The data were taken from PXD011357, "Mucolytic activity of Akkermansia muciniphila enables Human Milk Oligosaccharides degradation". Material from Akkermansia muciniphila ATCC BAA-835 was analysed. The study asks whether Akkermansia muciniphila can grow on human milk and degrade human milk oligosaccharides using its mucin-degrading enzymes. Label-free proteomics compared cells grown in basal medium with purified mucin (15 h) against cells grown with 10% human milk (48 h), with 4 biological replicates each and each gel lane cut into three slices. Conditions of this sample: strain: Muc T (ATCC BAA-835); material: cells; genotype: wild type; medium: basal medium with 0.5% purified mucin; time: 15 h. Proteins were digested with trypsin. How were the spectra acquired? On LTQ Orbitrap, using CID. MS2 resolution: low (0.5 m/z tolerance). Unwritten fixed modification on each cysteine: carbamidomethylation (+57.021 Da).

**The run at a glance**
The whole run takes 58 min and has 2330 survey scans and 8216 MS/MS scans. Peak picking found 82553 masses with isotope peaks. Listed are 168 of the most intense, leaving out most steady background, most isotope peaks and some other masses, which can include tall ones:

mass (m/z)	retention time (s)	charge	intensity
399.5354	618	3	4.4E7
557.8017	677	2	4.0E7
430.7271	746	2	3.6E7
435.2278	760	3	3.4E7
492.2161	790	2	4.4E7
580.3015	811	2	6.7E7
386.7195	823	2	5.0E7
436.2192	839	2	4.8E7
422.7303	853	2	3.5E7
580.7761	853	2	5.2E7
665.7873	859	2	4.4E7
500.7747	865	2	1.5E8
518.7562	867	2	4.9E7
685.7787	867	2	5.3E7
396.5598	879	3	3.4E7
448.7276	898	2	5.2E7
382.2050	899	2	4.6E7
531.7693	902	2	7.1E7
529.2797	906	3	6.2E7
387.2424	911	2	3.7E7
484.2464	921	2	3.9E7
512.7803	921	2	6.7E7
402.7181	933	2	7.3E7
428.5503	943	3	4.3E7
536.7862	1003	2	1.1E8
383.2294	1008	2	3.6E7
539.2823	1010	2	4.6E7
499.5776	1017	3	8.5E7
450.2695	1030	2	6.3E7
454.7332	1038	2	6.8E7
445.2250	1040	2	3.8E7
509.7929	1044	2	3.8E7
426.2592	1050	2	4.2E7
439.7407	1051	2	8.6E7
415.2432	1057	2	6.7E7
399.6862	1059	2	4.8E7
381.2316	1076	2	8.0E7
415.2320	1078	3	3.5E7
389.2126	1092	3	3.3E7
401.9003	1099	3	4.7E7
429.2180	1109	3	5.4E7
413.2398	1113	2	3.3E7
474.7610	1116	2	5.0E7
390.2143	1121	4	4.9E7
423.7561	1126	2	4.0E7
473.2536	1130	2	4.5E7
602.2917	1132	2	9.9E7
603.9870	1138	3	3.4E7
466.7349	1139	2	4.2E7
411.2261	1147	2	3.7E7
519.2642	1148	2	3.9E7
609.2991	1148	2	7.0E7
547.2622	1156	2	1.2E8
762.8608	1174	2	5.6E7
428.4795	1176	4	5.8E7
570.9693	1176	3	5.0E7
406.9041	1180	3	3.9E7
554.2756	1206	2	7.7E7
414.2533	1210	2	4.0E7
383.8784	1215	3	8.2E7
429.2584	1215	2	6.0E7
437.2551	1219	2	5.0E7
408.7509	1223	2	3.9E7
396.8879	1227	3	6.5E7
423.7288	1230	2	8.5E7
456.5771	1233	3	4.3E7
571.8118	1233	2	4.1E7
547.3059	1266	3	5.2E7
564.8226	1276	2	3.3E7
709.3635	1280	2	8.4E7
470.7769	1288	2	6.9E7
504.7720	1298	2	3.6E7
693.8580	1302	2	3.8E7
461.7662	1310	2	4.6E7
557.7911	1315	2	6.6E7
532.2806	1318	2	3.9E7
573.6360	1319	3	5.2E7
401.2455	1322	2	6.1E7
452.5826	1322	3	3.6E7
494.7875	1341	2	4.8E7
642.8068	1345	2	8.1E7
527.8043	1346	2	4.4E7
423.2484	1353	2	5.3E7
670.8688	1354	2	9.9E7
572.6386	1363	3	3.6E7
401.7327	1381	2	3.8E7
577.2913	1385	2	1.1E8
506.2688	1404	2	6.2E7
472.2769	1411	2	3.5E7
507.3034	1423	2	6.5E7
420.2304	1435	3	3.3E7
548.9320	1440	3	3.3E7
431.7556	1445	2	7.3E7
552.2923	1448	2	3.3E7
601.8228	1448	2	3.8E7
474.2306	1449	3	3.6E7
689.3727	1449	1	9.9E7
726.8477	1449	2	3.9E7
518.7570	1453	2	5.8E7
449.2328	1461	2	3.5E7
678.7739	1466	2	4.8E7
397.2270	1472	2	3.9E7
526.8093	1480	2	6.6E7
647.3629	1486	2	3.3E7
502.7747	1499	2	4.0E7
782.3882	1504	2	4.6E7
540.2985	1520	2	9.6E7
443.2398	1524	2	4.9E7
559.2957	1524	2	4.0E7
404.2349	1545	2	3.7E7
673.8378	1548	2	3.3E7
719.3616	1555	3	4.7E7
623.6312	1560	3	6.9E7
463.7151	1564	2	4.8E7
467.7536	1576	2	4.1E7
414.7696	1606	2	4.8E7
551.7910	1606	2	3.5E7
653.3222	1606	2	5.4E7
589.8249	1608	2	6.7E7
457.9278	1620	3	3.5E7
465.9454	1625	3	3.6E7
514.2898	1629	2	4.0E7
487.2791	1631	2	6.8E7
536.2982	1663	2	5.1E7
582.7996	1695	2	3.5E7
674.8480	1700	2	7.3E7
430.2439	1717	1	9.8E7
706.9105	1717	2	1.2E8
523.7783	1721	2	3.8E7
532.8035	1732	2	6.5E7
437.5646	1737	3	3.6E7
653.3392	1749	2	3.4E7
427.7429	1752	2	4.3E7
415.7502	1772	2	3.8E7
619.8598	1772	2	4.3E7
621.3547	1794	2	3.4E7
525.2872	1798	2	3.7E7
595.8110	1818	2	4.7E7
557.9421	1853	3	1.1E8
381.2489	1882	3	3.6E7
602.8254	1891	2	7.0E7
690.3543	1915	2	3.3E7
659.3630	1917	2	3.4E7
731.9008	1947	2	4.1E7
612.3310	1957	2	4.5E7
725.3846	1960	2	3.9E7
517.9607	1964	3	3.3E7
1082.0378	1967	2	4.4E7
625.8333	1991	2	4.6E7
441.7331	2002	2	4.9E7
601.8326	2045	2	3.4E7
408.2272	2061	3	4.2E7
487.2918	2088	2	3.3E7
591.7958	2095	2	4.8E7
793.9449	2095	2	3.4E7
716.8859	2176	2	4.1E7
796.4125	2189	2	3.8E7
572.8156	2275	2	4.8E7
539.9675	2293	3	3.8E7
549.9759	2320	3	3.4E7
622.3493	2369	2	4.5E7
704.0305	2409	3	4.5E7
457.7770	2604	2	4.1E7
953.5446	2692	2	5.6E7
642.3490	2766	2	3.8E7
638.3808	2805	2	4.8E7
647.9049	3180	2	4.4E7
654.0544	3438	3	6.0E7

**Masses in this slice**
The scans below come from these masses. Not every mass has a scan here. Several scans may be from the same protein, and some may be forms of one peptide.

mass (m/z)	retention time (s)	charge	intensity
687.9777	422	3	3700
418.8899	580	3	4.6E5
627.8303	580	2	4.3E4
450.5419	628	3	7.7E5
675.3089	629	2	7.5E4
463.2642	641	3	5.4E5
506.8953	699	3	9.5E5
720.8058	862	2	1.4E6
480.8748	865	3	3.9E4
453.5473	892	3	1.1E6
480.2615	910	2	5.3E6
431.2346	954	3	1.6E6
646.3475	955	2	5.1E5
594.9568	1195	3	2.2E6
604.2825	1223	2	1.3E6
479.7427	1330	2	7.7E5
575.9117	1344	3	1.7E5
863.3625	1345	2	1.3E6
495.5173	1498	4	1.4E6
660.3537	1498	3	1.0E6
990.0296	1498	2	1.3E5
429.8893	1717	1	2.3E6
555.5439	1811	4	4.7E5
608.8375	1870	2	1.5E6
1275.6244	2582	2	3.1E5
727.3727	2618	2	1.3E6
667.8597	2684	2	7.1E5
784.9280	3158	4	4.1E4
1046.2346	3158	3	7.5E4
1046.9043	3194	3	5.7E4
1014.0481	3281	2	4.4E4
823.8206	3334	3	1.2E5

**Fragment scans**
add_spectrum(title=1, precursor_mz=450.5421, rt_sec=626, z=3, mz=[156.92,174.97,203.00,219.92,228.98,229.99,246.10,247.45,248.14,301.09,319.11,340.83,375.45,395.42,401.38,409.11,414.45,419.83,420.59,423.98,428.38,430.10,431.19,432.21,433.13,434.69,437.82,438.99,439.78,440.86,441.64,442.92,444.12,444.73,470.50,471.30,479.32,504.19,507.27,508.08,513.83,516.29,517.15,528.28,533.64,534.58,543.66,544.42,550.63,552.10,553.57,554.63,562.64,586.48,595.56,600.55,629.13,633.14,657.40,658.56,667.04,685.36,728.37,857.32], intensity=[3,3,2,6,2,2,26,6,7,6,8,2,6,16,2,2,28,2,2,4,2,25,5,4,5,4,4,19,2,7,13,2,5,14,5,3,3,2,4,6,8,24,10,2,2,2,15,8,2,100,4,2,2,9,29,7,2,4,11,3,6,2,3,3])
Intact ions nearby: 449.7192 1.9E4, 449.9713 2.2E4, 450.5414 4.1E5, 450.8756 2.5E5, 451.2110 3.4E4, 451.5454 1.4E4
First choice: CSAEIREEEAR (confidence 99%)
Fragment assignments:
m/z 246.10: y(2)
m/z 395.42: y(6)(2+)
m/z 516.29: y(8)(2+)
m/z 552.10: y(9)(2+)
m/z 595.56: y(10)(2+)
m/z 248.14: b(2)
m/z 319.11: b(3)
m/z 586.48: y(10)-H2O(2+)
m/z 301.09: b(3)-H2O
m/z 430.10: b(4)-H2O
m/z 543.66: b(9)-H2O(2+) or y(9)-NH3(2+)
m/z 444.73: parent-H2O(3+)
m/z 431.19: b(4)-H2O isotope

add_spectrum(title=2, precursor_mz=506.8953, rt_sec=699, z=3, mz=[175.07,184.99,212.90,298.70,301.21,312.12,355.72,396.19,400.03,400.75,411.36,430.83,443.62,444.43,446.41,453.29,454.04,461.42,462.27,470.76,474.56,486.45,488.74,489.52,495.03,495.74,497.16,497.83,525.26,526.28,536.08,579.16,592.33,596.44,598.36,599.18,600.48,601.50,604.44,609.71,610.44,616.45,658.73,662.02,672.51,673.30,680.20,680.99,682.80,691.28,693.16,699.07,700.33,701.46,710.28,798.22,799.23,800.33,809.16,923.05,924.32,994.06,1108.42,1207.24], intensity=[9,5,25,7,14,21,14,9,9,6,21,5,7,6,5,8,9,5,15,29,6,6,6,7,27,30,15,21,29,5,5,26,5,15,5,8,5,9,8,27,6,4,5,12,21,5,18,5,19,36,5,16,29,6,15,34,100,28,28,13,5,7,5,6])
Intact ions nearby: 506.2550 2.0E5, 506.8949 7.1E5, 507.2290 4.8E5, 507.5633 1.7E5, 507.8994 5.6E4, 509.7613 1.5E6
First choice: HYYDTENANVHR (confidence 99%)
Fragment assignments:
m/z 175.07: y(1)
m/z 312.12: y(2)
m/z 525.26: y(4)
m/z 298.70: y(5)(2+)
m/z 710.28: y(6)
m/z 355.72: y(6)(2+)
m/z 470.76: y(8)(2+)
m/z 609.71: y(10)(2+)
m/z 691.28: y(11)(2+)
m/z 301.21: b(2)
m/z 579.16: b(4)
m/z 680.20: b(5)
m/z 809.16: b(6)
m/z 462.27: b(7)(2+)
m/z 497.83: b(8)(2+)
m/z 1108.42: b(9)
m/z 604.44: b(10)(2+)
m/z 396.19: b(6)-H2O(2+)
m/z 453.29: b(7)-H2O(2+)
m/z 488.74: b(8)-H2O(2+)
m/z 411.36: y(7)-H2O(2+) or y(3)
m/z 682.80: y(11)-NH3(2+) or y(11)-H2O(2+)
m/z 526.28: y(4) isotope

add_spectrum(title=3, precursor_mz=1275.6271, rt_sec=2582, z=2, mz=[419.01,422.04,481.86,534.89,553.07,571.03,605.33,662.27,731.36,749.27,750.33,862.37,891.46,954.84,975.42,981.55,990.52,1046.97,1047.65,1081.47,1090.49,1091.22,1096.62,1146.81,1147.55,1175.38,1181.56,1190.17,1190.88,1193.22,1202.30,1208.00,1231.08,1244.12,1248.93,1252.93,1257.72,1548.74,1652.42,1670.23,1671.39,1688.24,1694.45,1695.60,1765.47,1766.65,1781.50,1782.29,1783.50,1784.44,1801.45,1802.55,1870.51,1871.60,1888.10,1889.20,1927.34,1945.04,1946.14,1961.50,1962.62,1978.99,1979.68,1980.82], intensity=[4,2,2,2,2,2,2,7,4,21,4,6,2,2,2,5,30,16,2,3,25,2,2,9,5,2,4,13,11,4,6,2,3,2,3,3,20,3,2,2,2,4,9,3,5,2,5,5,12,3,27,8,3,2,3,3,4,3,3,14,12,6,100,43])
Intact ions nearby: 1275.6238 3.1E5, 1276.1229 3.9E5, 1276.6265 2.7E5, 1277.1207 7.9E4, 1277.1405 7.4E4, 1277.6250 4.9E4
First choice: FLARRELCDAVEQAQTGQCAAR (confidence 50%); or none of these (confidence 50%)
Fragment assignments:
m/z 605.33: y(5)
m/z 662.27: y(6)
m/z 891.46: y(8)
m/z 1090.49: y(10)
m/z 1193.22: y(21)-H2O(2+)

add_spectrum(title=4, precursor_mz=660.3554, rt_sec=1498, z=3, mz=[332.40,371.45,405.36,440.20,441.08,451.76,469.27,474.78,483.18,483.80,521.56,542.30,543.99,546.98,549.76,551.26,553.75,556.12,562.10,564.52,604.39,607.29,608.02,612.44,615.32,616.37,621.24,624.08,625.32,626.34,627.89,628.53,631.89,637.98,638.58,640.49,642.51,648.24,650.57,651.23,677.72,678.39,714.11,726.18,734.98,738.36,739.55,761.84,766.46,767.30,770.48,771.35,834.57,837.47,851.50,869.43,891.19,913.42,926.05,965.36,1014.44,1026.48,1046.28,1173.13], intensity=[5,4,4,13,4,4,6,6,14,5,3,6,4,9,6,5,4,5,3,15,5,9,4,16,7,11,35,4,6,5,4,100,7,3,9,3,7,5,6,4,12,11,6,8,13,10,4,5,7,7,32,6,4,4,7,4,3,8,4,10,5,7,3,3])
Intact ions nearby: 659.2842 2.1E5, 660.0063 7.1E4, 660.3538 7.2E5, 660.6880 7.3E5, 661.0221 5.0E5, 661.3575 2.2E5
First choice: SGAHKENIQYILNAPAPR (confidence 90%)
Fragment assignments:
m/z 440.20: y(4)
m/z 625.32: y(6)
m/z 738.36: y(7)
m/z 851.50: y(8)
m/z 1014.44: y(9)
m/z 628.53: y(11)(2+)
m/z 837.47: b(8)
m/z 965.36: b(9)
m/z 483.18: b(9)(2+)
m/z 621.24: b(11)(2+)
m/z 677.72: b(12)(2+)
m/z 734.98: b(13)(2+)
m/z 770.48: b(14)(2+)
m/z 607.29: y(6)-H2O
m/z 564.52: b(10)(2+) or b(16)-NH3(3+)
m/z 612.44: b(11)-H2O(2+) or y(16)(3+)
m/z 441.08: y(4) isotope
m/z 739.55: y(7) isotope

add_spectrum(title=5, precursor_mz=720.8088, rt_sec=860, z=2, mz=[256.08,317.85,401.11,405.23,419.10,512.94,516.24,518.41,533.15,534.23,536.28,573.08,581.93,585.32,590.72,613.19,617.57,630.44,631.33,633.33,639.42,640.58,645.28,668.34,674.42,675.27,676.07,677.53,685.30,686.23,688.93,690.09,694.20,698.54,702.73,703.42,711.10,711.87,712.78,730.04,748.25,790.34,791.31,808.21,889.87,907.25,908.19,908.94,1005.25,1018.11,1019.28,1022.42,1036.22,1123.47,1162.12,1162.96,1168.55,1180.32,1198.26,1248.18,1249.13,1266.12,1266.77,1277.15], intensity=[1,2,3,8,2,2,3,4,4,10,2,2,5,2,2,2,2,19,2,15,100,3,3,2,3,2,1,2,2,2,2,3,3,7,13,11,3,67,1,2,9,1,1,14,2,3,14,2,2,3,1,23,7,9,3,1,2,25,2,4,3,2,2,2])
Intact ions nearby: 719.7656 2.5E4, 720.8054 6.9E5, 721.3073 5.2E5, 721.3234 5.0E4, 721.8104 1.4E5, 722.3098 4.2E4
First choice: YPGTNCDVETER (confidence 99%)
Fragment assignments:
m/z 405.23: y(3)
m/z 534.23: y(4)
m/z 633.33: y(5)
m/z 748.25: y(6)
m/z 908.19: y(7)
m/z 1022.42: y(8)
m/z 1123.47: y(9)
m/z 1180.32: y(10)
m/z 639.42: y(11)(2+)
m/z 419.10: b(4)
m/z 533.15: b(5)
m/z 808.21: b(7)
m/z 907.25: b(8)
m/z 1036.22: b(9)
m/z 630.44: y(11)-H2O(2+)
m/z 401.11: b(4)-H2O
m/z 711.87: parent-H2O(2+)

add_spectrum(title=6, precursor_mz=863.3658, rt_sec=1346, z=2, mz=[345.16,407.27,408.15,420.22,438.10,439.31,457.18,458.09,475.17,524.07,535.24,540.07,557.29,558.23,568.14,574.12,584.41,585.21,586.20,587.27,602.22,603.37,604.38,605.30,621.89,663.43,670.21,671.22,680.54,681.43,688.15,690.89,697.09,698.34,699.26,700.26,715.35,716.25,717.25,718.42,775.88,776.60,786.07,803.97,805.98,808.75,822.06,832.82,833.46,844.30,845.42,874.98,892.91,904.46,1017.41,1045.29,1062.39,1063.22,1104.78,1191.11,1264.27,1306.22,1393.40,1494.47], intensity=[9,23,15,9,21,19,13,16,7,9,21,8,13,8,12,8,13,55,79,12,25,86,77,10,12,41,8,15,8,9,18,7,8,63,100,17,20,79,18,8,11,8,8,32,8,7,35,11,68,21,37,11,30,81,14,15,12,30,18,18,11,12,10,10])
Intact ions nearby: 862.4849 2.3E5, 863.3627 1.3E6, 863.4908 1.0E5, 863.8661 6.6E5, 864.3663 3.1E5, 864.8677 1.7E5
First choice: DGCECSIAGLQDSTGR (confidence 99%)
Fragment assignments:
m/z 420.22: y(4)
m/z 535.24: y(5)
m/z 663.43: y(6)
m/z 776.60: y(7)
m/z 833.46: y(8)
m/z 904.46: y(9)
m/z 1017.41: y(10)
m/z 1104.78: y(11)
m/z 805.98: y(15)(2+)
m/z 822.06: b(7)
m/z 1063.22: b(10)
m/z 1494.47: b(14)
m/z 1045.29: b(10)-H2O
m/z 1393.40: b(13) or y(13)

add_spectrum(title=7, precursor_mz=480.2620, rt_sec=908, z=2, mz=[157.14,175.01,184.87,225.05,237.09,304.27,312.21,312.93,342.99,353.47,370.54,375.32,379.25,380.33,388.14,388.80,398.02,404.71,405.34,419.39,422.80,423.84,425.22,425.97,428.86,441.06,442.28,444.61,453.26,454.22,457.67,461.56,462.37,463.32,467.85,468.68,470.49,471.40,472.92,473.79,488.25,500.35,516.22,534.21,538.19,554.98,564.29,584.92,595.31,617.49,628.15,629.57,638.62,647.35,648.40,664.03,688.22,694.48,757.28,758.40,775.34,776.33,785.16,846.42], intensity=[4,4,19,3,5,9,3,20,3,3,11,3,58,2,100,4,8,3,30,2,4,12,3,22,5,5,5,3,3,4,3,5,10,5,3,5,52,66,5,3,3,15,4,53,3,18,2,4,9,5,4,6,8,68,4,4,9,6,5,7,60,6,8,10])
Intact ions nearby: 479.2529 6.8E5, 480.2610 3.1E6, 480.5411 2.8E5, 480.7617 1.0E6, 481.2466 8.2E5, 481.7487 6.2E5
First choice: LAQLETER (confidence 98%)
Fragment assignments:
m/z 175.01: y(1)
m/z 304.27: y(2)
m/z 405.34: y(3)
m/z 534.21: y(4)
m/z 647.35: y(5)
m/z 775.34: y(6)
m/z 846.42: y(7)
m/z 423.84: y(7)(2+)
m/z 184.87: b(2)
m/z 312.93: b(3)
m/z 785.16: b(7)
m/z 516.22: y(4)-H2O
m/z 758.40: y(6)-NH3
m/z 538.19: b(5)-NH3
m/z 388.14: y(6)(2+) or y(3)-NH3
m/z 471.40: parent-H2O(2+)
m/z 648.40: y(5) isotope
m/z 776.33: y(6) isotope

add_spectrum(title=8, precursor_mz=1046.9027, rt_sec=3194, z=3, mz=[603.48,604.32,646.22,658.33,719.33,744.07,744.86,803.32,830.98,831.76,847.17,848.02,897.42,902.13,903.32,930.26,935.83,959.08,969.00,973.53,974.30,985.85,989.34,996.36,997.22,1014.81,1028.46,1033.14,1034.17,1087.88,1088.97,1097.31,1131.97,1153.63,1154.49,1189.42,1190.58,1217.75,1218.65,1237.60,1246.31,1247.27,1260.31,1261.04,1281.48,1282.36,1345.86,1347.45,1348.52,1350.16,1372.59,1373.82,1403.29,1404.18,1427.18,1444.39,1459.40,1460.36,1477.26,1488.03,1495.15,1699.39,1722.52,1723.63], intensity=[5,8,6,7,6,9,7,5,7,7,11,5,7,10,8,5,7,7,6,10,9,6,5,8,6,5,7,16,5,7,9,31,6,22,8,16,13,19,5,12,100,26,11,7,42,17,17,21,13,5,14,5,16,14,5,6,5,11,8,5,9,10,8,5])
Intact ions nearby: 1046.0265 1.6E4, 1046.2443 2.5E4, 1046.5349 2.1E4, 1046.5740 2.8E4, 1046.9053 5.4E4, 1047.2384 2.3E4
First choice: AFLDQAGQLQQMLSAGTGLPLPLKPAGQASK with an M+2 precursor (confidence 98%)
Fragment assignments:
m/z 658.33: y(7)
m/z 996.36: y(10)
m/z 847.17: y(18)(2+)
m/z 969.00: y(20)(2+)
m/z 1033.14: y(21)(2+)
m/z 1097.31: y(22)(2+)
m/z 1153.63: y(23)(2+)
m/z 1217.75: y(24)(2+)
m/z 1246.31: y(25)(2+)
m/z 1281.48: y(26)(2+)
m/z 1345.86: y(27)(2+)
m/z 1403.29: y(28)(2+)
m/z 646.22: b(6)
m/z 1014.81: b(20)(2+)
m/z 997.22: y(10) isotope

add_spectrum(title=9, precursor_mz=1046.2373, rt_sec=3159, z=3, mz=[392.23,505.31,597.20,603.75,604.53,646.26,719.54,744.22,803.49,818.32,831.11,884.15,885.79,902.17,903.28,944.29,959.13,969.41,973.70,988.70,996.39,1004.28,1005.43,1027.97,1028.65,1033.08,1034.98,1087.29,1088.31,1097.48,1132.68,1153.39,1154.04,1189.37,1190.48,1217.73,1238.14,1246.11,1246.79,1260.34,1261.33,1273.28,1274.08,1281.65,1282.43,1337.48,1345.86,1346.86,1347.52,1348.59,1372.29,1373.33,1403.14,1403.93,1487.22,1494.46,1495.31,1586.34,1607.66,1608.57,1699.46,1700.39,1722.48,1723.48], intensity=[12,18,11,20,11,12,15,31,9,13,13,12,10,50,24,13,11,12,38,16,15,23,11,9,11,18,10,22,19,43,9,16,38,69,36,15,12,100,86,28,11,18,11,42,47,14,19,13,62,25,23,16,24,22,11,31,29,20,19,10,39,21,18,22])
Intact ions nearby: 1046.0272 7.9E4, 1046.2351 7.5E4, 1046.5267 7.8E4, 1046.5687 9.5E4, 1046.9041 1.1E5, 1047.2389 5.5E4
First choice: AFLDQAGQLQQMLSAGTGLPLPLKPAGQASK (confidence 90%)
Fragment assignments:
m/z 996.39: y(10)
m/z 969.41: y(20)(2+)
m/z 1033.08: y(21)(2+)
m/z 1097.48: y(22)(2+)
m/z 1154.04: y(23)(2+)
m/z 1217.73: y(24)(2+)
m/z 1246.11: y(25)(2+)
m/z 1281.65: y(26)(2+)
m/z 1345.86: y(27)(2+)
m/z 1403.14: y(28)(2+)
m/z 973.70: y(29)(3+)
m/z 646.26: b(6)
m/z 944.29: b(9)
m/z 803.49: y(17)(2+) or a(8)

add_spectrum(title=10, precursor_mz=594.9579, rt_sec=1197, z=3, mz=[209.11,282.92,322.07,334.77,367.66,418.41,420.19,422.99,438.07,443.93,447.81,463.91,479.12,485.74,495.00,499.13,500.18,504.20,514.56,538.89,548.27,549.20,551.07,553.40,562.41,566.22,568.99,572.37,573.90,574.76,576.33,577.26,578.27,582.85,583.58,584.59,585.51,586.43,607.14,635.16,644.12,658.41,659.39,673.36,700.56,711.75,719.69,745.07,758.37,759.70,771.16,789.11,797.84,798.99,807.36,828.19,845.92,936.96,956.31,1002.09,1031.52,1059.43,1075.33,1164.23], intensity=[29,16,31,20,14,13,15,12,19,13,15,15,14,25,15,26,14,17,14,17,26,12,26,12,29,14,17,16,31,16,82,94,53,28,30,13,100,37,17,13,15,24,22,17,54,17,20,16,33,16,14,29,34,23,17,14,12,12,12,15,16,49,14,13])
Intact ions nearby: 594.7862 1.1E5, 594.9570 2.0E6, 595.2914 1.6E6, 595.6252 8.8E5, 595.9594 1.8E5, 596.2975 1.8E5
First choice: unidentified

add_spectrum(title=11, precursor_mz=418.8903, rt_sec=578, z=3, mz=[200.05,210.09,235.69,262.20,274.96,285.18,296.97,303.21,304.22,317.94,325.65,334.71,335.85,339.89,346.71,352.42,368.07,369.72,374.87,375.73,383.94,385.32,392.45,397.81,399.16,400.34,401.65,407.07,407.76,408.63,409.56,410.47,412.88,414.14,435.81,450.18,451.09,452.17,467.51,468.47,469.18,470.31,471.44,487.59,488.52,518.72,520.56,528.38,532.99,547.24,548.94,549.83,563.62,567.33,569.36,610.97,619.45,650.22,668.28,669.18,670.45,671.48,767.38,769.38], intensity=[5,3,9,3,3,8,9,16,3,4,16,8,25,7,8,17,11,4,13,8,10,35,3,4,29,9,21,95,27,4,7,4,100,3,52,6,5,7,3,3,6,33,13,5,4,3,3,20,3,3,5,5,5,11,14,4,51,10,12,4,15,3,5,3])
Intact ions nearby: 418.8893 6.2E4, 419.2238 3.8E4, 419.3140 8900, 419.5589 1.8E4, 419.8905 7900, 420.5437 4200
First choice: QANATVTVAHSR (confidence 99%)
Fragment assignments:
m/z 262.20: y(2)
m/z 399.16: y(3)
m/z 470.31: y(4)
m/z 235.69: y(4)(2+)
m/z 569.36: y(5)
m/z 670.45: y(6)
m/z 335.85: y(6)(2+)
m/z 435.81: y(8)(2+)
m/z 528.38: y(10)(2+)
m/z 567.33: b(6)-H2O
m/z 334.71: b(7)-H2O(2+)
m/z 385.32: y(7)(2+) or b(4)
m/z 412.88: parent-H2O(3+)
m/z 400.34: y(3) isotope
m/z 671.48: y(6) isotope

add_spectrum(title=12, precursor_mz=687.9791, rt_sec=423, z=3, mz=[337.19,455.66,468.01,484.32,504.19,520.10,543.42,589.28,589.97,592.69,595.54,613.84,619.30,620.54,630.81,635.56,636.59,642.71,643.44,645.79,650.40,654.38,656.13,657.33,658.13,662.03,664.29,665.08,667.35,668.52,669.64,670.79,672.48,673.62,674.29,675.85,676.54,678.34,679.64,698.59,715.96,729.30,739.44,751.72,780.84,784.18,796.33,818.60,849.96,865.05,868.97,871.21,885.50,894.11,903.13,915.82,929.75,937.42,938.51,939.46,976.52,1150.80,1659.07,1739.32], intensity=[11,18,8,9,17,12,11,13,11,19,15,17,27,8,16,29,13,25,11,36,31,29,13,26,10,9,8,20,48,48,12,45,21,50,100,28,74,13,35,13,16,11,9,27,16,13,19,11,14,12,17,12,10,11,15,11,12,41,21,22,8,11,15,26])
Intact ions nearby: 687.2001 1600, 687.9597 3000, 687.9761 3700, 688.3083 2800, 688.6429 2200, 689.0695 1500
First choice: no reliable match

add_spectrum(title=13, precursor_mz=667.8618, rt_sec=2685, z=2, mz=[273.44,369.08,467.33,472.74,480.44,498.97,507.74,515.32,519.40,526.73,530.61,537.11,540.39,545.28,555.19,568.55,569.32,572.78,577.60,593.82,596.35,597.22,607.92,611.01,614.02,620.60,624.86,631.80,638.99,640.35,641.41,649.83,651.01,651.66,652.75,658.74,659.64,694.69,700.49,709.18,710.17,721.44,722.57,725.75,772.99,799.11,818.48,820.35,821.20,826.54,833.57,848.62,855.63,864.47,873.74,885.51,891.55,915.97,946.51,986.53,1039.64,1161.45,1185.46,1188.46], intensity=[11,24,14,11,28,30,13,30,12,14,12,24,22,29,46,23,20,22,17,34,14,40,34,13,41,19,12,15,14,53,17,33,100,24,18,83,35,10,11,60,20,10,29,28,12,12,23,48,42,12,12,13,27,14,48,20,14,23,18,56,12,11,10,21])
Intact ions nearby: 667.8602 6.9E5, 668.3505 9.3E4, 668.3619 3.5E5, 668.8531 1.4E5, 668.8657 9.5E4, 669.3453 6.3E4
First choice: LDTNAVIQFWK (confidence 99%)
Fragment assignments:
m/z 480.44: y(3)
m/z 721.44: y(5)
m/z 820.35: y(6)
m/z 891.55: y(7)
m/z 515.32: b(5)
m/z 855.63: b(8)
m/z 1188.46: b(10)
m/z 596.35: b(6)-H2O
m/z 658.74: parent-H2O(2+)

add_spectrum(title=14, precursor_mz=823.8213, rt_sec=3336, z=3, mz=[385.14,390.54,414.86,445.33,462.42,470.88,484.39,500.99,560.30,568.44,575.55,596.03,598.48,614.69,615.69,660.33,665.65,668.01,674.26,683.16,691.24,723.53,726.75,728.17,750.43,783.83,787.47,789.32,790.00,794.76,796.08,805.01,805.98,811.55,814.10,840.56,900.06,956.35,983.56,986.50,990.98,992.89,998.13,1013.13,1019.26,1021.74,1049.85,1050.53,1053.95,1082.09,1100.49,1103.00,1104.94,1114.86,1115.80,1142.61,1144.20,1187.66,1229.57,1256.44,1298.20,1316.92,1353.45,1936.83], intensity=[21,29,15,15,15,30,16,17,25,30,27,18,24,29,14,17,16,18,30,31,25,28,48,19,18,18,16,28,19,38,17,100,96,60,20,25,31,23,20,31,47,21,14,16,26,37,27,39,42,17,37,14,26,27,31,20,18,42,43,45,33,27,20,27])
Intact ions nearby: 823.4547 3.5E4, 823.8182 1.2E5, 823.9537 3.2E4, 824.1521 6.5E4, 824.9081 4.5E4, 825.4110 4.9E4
First choice: unidentified

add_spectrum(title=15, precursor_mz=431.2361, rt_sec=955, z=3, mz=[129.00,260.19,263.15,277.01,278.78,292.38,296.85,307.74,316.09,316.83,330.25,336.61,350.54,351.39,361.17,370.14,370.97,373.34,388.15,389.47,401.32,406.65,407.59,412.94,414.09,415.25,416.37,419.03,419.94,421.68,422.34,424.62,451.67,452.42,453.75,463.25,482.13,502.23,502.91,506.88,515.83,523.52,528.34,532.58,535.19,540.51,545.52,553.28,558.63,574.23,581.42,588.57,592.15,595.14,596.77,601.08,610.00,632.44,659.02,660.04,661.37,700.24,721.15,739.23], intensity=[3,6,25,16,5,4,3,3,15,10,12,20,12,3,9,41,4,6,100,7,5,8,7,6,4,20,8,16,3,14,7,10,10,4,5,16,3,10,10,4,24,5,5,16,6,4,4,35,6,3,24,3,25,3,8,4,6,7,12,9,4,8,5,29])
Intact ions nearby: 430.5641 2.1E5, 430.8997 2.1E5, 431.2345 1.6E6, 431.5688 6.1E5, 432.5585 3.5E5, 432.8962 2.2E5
First choice: VKEPVFESQTK (confidence 99%)
Fragment assignments:
m/z 463.25: y(4)
m/z 592.15: y(5)
m/z 739.23: y(6)
m/z 370.14: y(6)(2+)
m/z 532.58: y(9)(2+)
m/z 596.77: y(10)(2+)
m/z 553.28: b(5)
m/z 277.01: b(5)(2+)
m/z 700.24: b(6)
m/z 350.54: b(6)(2+)
m/z 415.25: b(7)(2+)

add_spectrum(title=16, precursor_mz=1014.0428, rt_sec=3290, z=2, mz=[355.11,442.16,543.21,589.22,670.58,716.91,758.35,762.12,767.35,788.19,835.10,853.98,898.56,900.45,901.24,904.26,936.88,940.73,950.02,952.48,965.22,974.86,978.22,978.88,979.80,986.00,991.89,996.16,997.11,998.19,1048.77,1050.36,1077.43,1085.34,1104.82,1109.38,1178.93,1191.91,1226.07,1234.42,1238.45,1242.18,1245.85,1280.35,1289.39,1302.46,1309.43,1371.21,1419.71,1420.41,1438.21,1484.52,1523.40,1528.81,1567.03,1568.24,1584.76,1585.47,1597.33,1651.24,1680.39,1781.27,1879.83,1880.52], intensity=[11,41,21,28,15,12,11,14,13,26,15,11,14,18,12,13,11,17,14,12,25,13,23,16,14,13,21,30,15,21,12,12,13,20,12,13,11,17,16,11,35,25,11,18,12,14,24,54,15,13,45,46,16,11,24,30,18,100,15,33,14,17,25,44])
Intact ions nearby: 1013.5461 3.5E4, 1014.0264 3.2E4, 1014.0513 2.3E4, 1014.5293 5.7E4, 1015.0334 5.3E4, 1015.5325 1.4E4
First choice: no peptide assigned

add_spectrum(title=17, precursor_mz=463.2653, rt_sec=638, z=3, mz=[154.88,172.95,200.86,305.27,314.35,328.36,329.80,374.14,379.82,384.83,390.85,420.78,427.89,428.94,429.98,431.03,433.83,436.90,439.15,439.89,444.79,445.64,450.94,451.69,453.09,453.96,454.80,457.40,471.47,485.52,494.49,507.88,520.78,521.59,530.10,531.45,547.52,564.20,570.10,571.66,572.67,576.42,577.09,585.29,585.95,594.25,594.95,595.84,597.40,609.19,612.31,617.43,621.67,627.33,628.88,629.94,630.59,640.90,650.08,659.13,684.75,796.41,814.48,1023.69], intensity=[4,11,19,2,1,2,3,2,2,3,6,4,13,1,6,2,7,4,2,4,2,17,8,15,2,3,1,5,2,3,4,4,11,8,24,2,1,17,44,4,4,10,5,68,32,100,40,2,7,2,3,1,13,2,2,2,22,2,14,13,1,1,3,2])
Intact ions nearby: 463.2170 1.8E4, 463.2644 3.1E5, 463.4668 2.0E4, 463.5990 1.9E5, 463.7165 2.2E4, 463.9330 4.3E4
First choice: none found

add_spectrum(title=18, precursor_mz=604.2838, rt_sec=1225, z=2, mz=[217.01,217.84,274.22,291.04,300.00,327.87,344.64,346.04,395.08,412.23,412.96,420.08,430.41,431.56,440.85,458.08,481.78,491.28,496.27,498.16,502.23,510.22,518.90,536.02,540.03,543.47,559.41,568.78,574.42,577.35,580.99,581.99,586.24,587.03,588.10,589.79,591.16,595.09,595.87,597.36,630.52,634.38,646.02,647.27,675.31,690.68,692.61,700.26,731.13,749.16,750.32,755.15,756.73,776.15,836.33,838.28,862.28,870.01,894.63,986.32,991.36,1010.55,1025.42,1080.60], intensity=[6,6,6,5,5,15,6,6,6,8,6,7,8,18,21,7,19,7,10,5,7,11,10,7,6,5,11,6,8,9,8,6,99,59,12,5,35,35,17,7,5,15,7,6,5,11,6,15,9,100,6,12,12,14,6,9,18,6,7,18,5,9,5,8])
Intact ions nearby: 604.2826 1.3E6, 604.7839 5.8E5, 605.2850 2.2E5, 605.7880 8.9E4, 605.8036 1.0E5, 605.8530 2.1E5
First choice: ESEIGTWNSGK (confidence 99%)
Fragment assignments:
m/z 291.04: y(3)
m/z 591.16: y(5)
m/z 749.16: y(7)
m/z 862.28: y(8)
m/z 431.56: y(8)(2+)
m/z 991.36: y(9)
m/z 496.27: y(9)(2+)
m/z 217.01: b(2)
m/z 346.04: b(3)
m/z 675.31: y(6)-NH3
m/z 327.87: b(3)-H2O
m/z 498.16: b(5)-H2O
m/z 986.32: b(9)-H2O
m/z 595.09: parent-H2O(2+)
m/z 750.32: y(7) isotope

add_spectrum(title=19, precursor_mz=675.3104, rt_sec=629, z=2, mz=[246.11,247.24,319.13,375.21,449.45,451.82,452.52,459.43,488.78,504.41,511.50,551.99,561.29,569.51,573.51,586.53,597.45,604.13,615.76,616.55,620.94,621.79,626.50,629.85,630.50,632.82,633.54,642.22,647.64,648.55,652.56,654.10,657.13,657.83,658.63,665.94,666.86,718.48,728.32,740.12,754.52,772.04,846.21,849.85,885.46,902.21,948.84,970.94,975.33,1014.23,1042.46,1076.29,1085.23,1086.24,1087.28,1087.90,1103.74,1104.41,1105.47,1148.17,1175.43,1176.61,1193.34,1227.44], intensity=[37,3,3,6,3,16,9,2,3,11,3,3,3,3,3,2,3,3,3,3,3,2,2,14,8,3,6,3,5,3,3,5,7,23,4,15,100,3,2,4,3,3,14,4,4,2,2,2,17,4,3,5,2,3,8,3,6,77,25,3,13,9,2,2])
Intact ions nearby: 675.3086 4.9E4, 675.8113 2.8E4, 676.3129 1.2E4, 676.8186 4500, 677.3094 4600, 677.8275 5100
First choice: CSAEIREEEAR (confidence 99%)
Fragment assignments:
m/z 246.11: y(2)
m/z 375.21: y(3)
m/z 504.41: y(4)
m/z 451.82: y(7)(2+)
m/z 319.13: b(3)
m/z 561.29: b(5)
m/z 846.21: b(7)
m/z 975.33: b(8)
m/z 1104.41: b(9)
m/z 1175.43: b(10)
m/z 885.46: y(7)-NH3
m/z 1087.28: b(9)-NH3
m/z 665.94: parent-H2O(2+)
m/z 1105.47: b(9) isotope
m/z 1176.61: b(10) isotope

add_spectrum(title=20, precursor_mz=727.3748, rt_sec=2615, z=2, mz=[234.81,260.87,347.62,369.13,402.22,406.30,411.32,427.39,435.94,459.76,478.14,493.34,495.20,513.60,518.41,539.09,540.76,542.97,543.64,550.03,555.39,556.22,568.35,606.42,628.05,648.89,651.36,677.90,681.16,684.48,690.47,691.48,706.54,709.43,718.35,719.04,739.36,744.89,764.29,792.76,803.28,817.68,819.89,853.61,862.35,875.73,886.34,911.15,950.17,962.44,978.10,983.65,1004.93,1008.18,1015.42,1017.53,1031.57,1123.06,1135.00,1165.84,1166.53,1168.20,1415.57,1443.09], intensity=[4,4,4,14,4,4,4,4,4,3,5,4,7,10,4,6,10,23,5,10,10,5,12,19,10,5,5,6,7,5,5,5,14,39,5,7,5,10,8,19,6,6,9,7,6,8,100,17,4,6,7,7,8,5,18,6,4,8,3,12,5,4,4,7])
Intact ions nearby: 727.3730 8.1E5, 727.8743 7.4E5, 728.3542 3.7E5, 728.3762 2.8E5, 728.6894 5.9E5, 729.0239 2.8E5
First choice: AYGFEPVFPGLEK (confidence 99%)
Fragment assignments:
m/z 542.97: y(5)
m/z 886.34: y(8)
m/z 1015.42: y(9)
m/z 234.81: b(2)
m/z 568.35: b(5)
m/z 764.29: b(7)
m/z 911.15: b(8)
m/z 1008.18: b(9)
m/z 550.03: b(5)-H2O
m/z 718.35: parent-H2O(2+)

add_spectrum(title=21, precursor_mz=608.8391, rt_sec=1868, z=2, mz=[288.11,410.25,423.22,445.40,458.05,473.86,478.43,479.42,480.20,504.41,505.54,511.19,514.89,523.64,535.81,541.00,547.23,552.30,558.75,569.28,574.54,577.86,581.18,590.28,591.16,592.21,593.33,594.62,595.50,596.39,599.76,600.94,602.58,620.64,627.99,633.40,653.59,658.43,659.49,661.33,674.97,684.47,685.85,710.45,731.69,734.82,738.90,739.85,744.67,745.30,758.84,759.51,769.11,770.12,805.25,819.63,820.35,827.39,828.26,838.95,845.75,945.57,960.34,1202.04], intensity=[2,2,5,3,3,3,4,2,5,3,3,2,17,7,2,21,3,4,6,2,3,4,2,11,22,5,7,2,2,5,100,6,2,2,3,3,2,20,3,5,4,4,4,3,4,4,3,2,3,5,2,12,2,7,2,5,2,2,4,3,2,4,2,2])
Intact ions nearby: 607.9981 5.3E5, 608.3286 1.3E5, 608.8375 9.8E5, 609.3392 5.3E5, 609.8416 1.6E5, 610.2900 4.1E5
First choice: IGTWTPATLTR (confidence 99%)
Fragment assignments:
m/z 658.43: y(6)
m/z 759.51: y(7)
m/z 945.57: y(8)
m/z 514.89: y(9)-H2O(2+)
m/z 599.76: parent-H2O(2+)
m/z 659.49: y(6) isotope

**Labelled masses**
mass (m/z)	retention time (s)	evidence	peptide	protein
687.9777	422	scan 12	unlabelled	-
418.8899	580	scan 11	QANATVTVAHSR	folD
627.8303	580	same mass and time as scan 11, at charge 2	QANATVTVAHSR	folD
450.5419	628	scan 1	CSAEIREEEAR	ABC transporter related (B2UQT9)
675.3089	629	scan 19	CSAEIREEEAR	ABC transporter related (B2UQT9)
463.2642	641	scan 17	unlabelled	-
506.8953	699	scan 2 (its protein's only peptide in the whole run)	HYYDTENANVHR	Cysteine desulfurase (B2UM88) (rests on one peptide)
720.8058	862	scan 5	YPGTNCDVETER	Phosphoribosylformylglycinamidine synthase (B2UP03)
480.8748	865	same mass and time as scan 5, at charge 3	YPGTNCDVETER	Phosphoribosylformylglycinamidine synthase (B2UP03)
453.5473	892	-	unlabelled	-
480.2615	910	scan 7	LAQLETER	Phosphoribosylformylglycinamidine synthase (B2UP03)
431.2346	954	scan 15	VKEPVFESQTK	DNA topoisomerase (ATP-hydrolyzing) (B2URD4)
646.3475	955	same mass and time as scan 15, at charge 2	VKEPVFESQTK	DNA topoisomerase (ATP-hydrolyzing) (B2URD4)
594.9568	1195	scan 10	unlabelled	-
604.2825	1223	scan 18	ESEIGTWNSGK	beta-N-acetylhexosaminidase (B2UN02)
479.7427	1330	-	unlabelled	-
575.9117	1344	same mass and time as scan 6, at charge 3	DGCECSIAGLQDSTGR	Phosphoribosylformylglycinamidine synthase (B2UP03)
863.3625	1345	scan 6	DGCECSIAGLQDSTGR	Phosphoribosylformylglycinamidine synthase (B2UP03)
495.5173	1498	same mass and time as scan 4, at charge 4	SGAHKENIQYILNAPAPR	beta-N-acetylhexosaminidase (B2UN02)
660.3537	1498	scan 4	SGAHKENIQYILNAPAPR	beta-N-acetylhexosaminidase (B2UN02)
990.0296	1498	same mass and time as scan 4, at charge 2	SGAHKENIQYILNAPAPR	beta-N-acetylhexosaminidase (B2UN02)
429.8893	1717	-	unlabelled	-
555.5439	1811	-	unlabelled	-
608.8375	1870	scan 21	IGTWTPATLTR	beta-N-acetylhexosaminidase (B2UN02)
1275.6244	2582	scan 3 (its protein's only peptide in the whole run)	FLARRELCDAVEQAQTGQCAAR (uncertain)	Peptide chain release factor-like protein (A0A2N8HBI7), if the peptide is right (rests on one peptide)
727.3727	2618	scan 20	AYGFEPVFPGLEK	beta-N-acetylhexosaminidase (B2UN02)
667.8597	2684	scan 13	LDTNAVIQFWK	beta-N-acetylhexosaminidase (B2UN02)
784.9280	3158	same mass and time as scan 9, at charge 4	AFLDQAGQLQQMLSAGTGLPLPLKPAGQASK	beta-N-acetylhexosaminidase (B2UN02)
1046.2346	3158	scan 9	AFLDQAGQLQQMLSAGTGLPLPLKPAGQASK	beta-N-acetylhexosaminidase (B2UN02)
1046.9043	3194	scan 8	AFLDQAGQLQQMLSAGTGLPLPLKPAGQASK with an M+2 precursor	beta-N-acetylhexosaminidase (B2UN02)
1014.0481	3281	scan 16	unlabelled	-
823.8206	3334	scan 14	unlabelled	-

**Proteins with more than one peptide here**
- Scans 4, 8, 9, 13, 18, 20 and 21: 6 peptides of beta-N-acetylhexosaminidase (Amuc_0369, B2UN02). These scans cover residues 54-84, 229-239, 409-419, 457-469, 557-567 and 620-637 of its 665 residues.
- Scans 5, 6 and 7: 3 peptides of Phosphoribosylformylglycinamidine synthase (Amuc_0535, B2UP03). These scans cover residues 9-20, 65-72 and 177-192 of its 235 residues.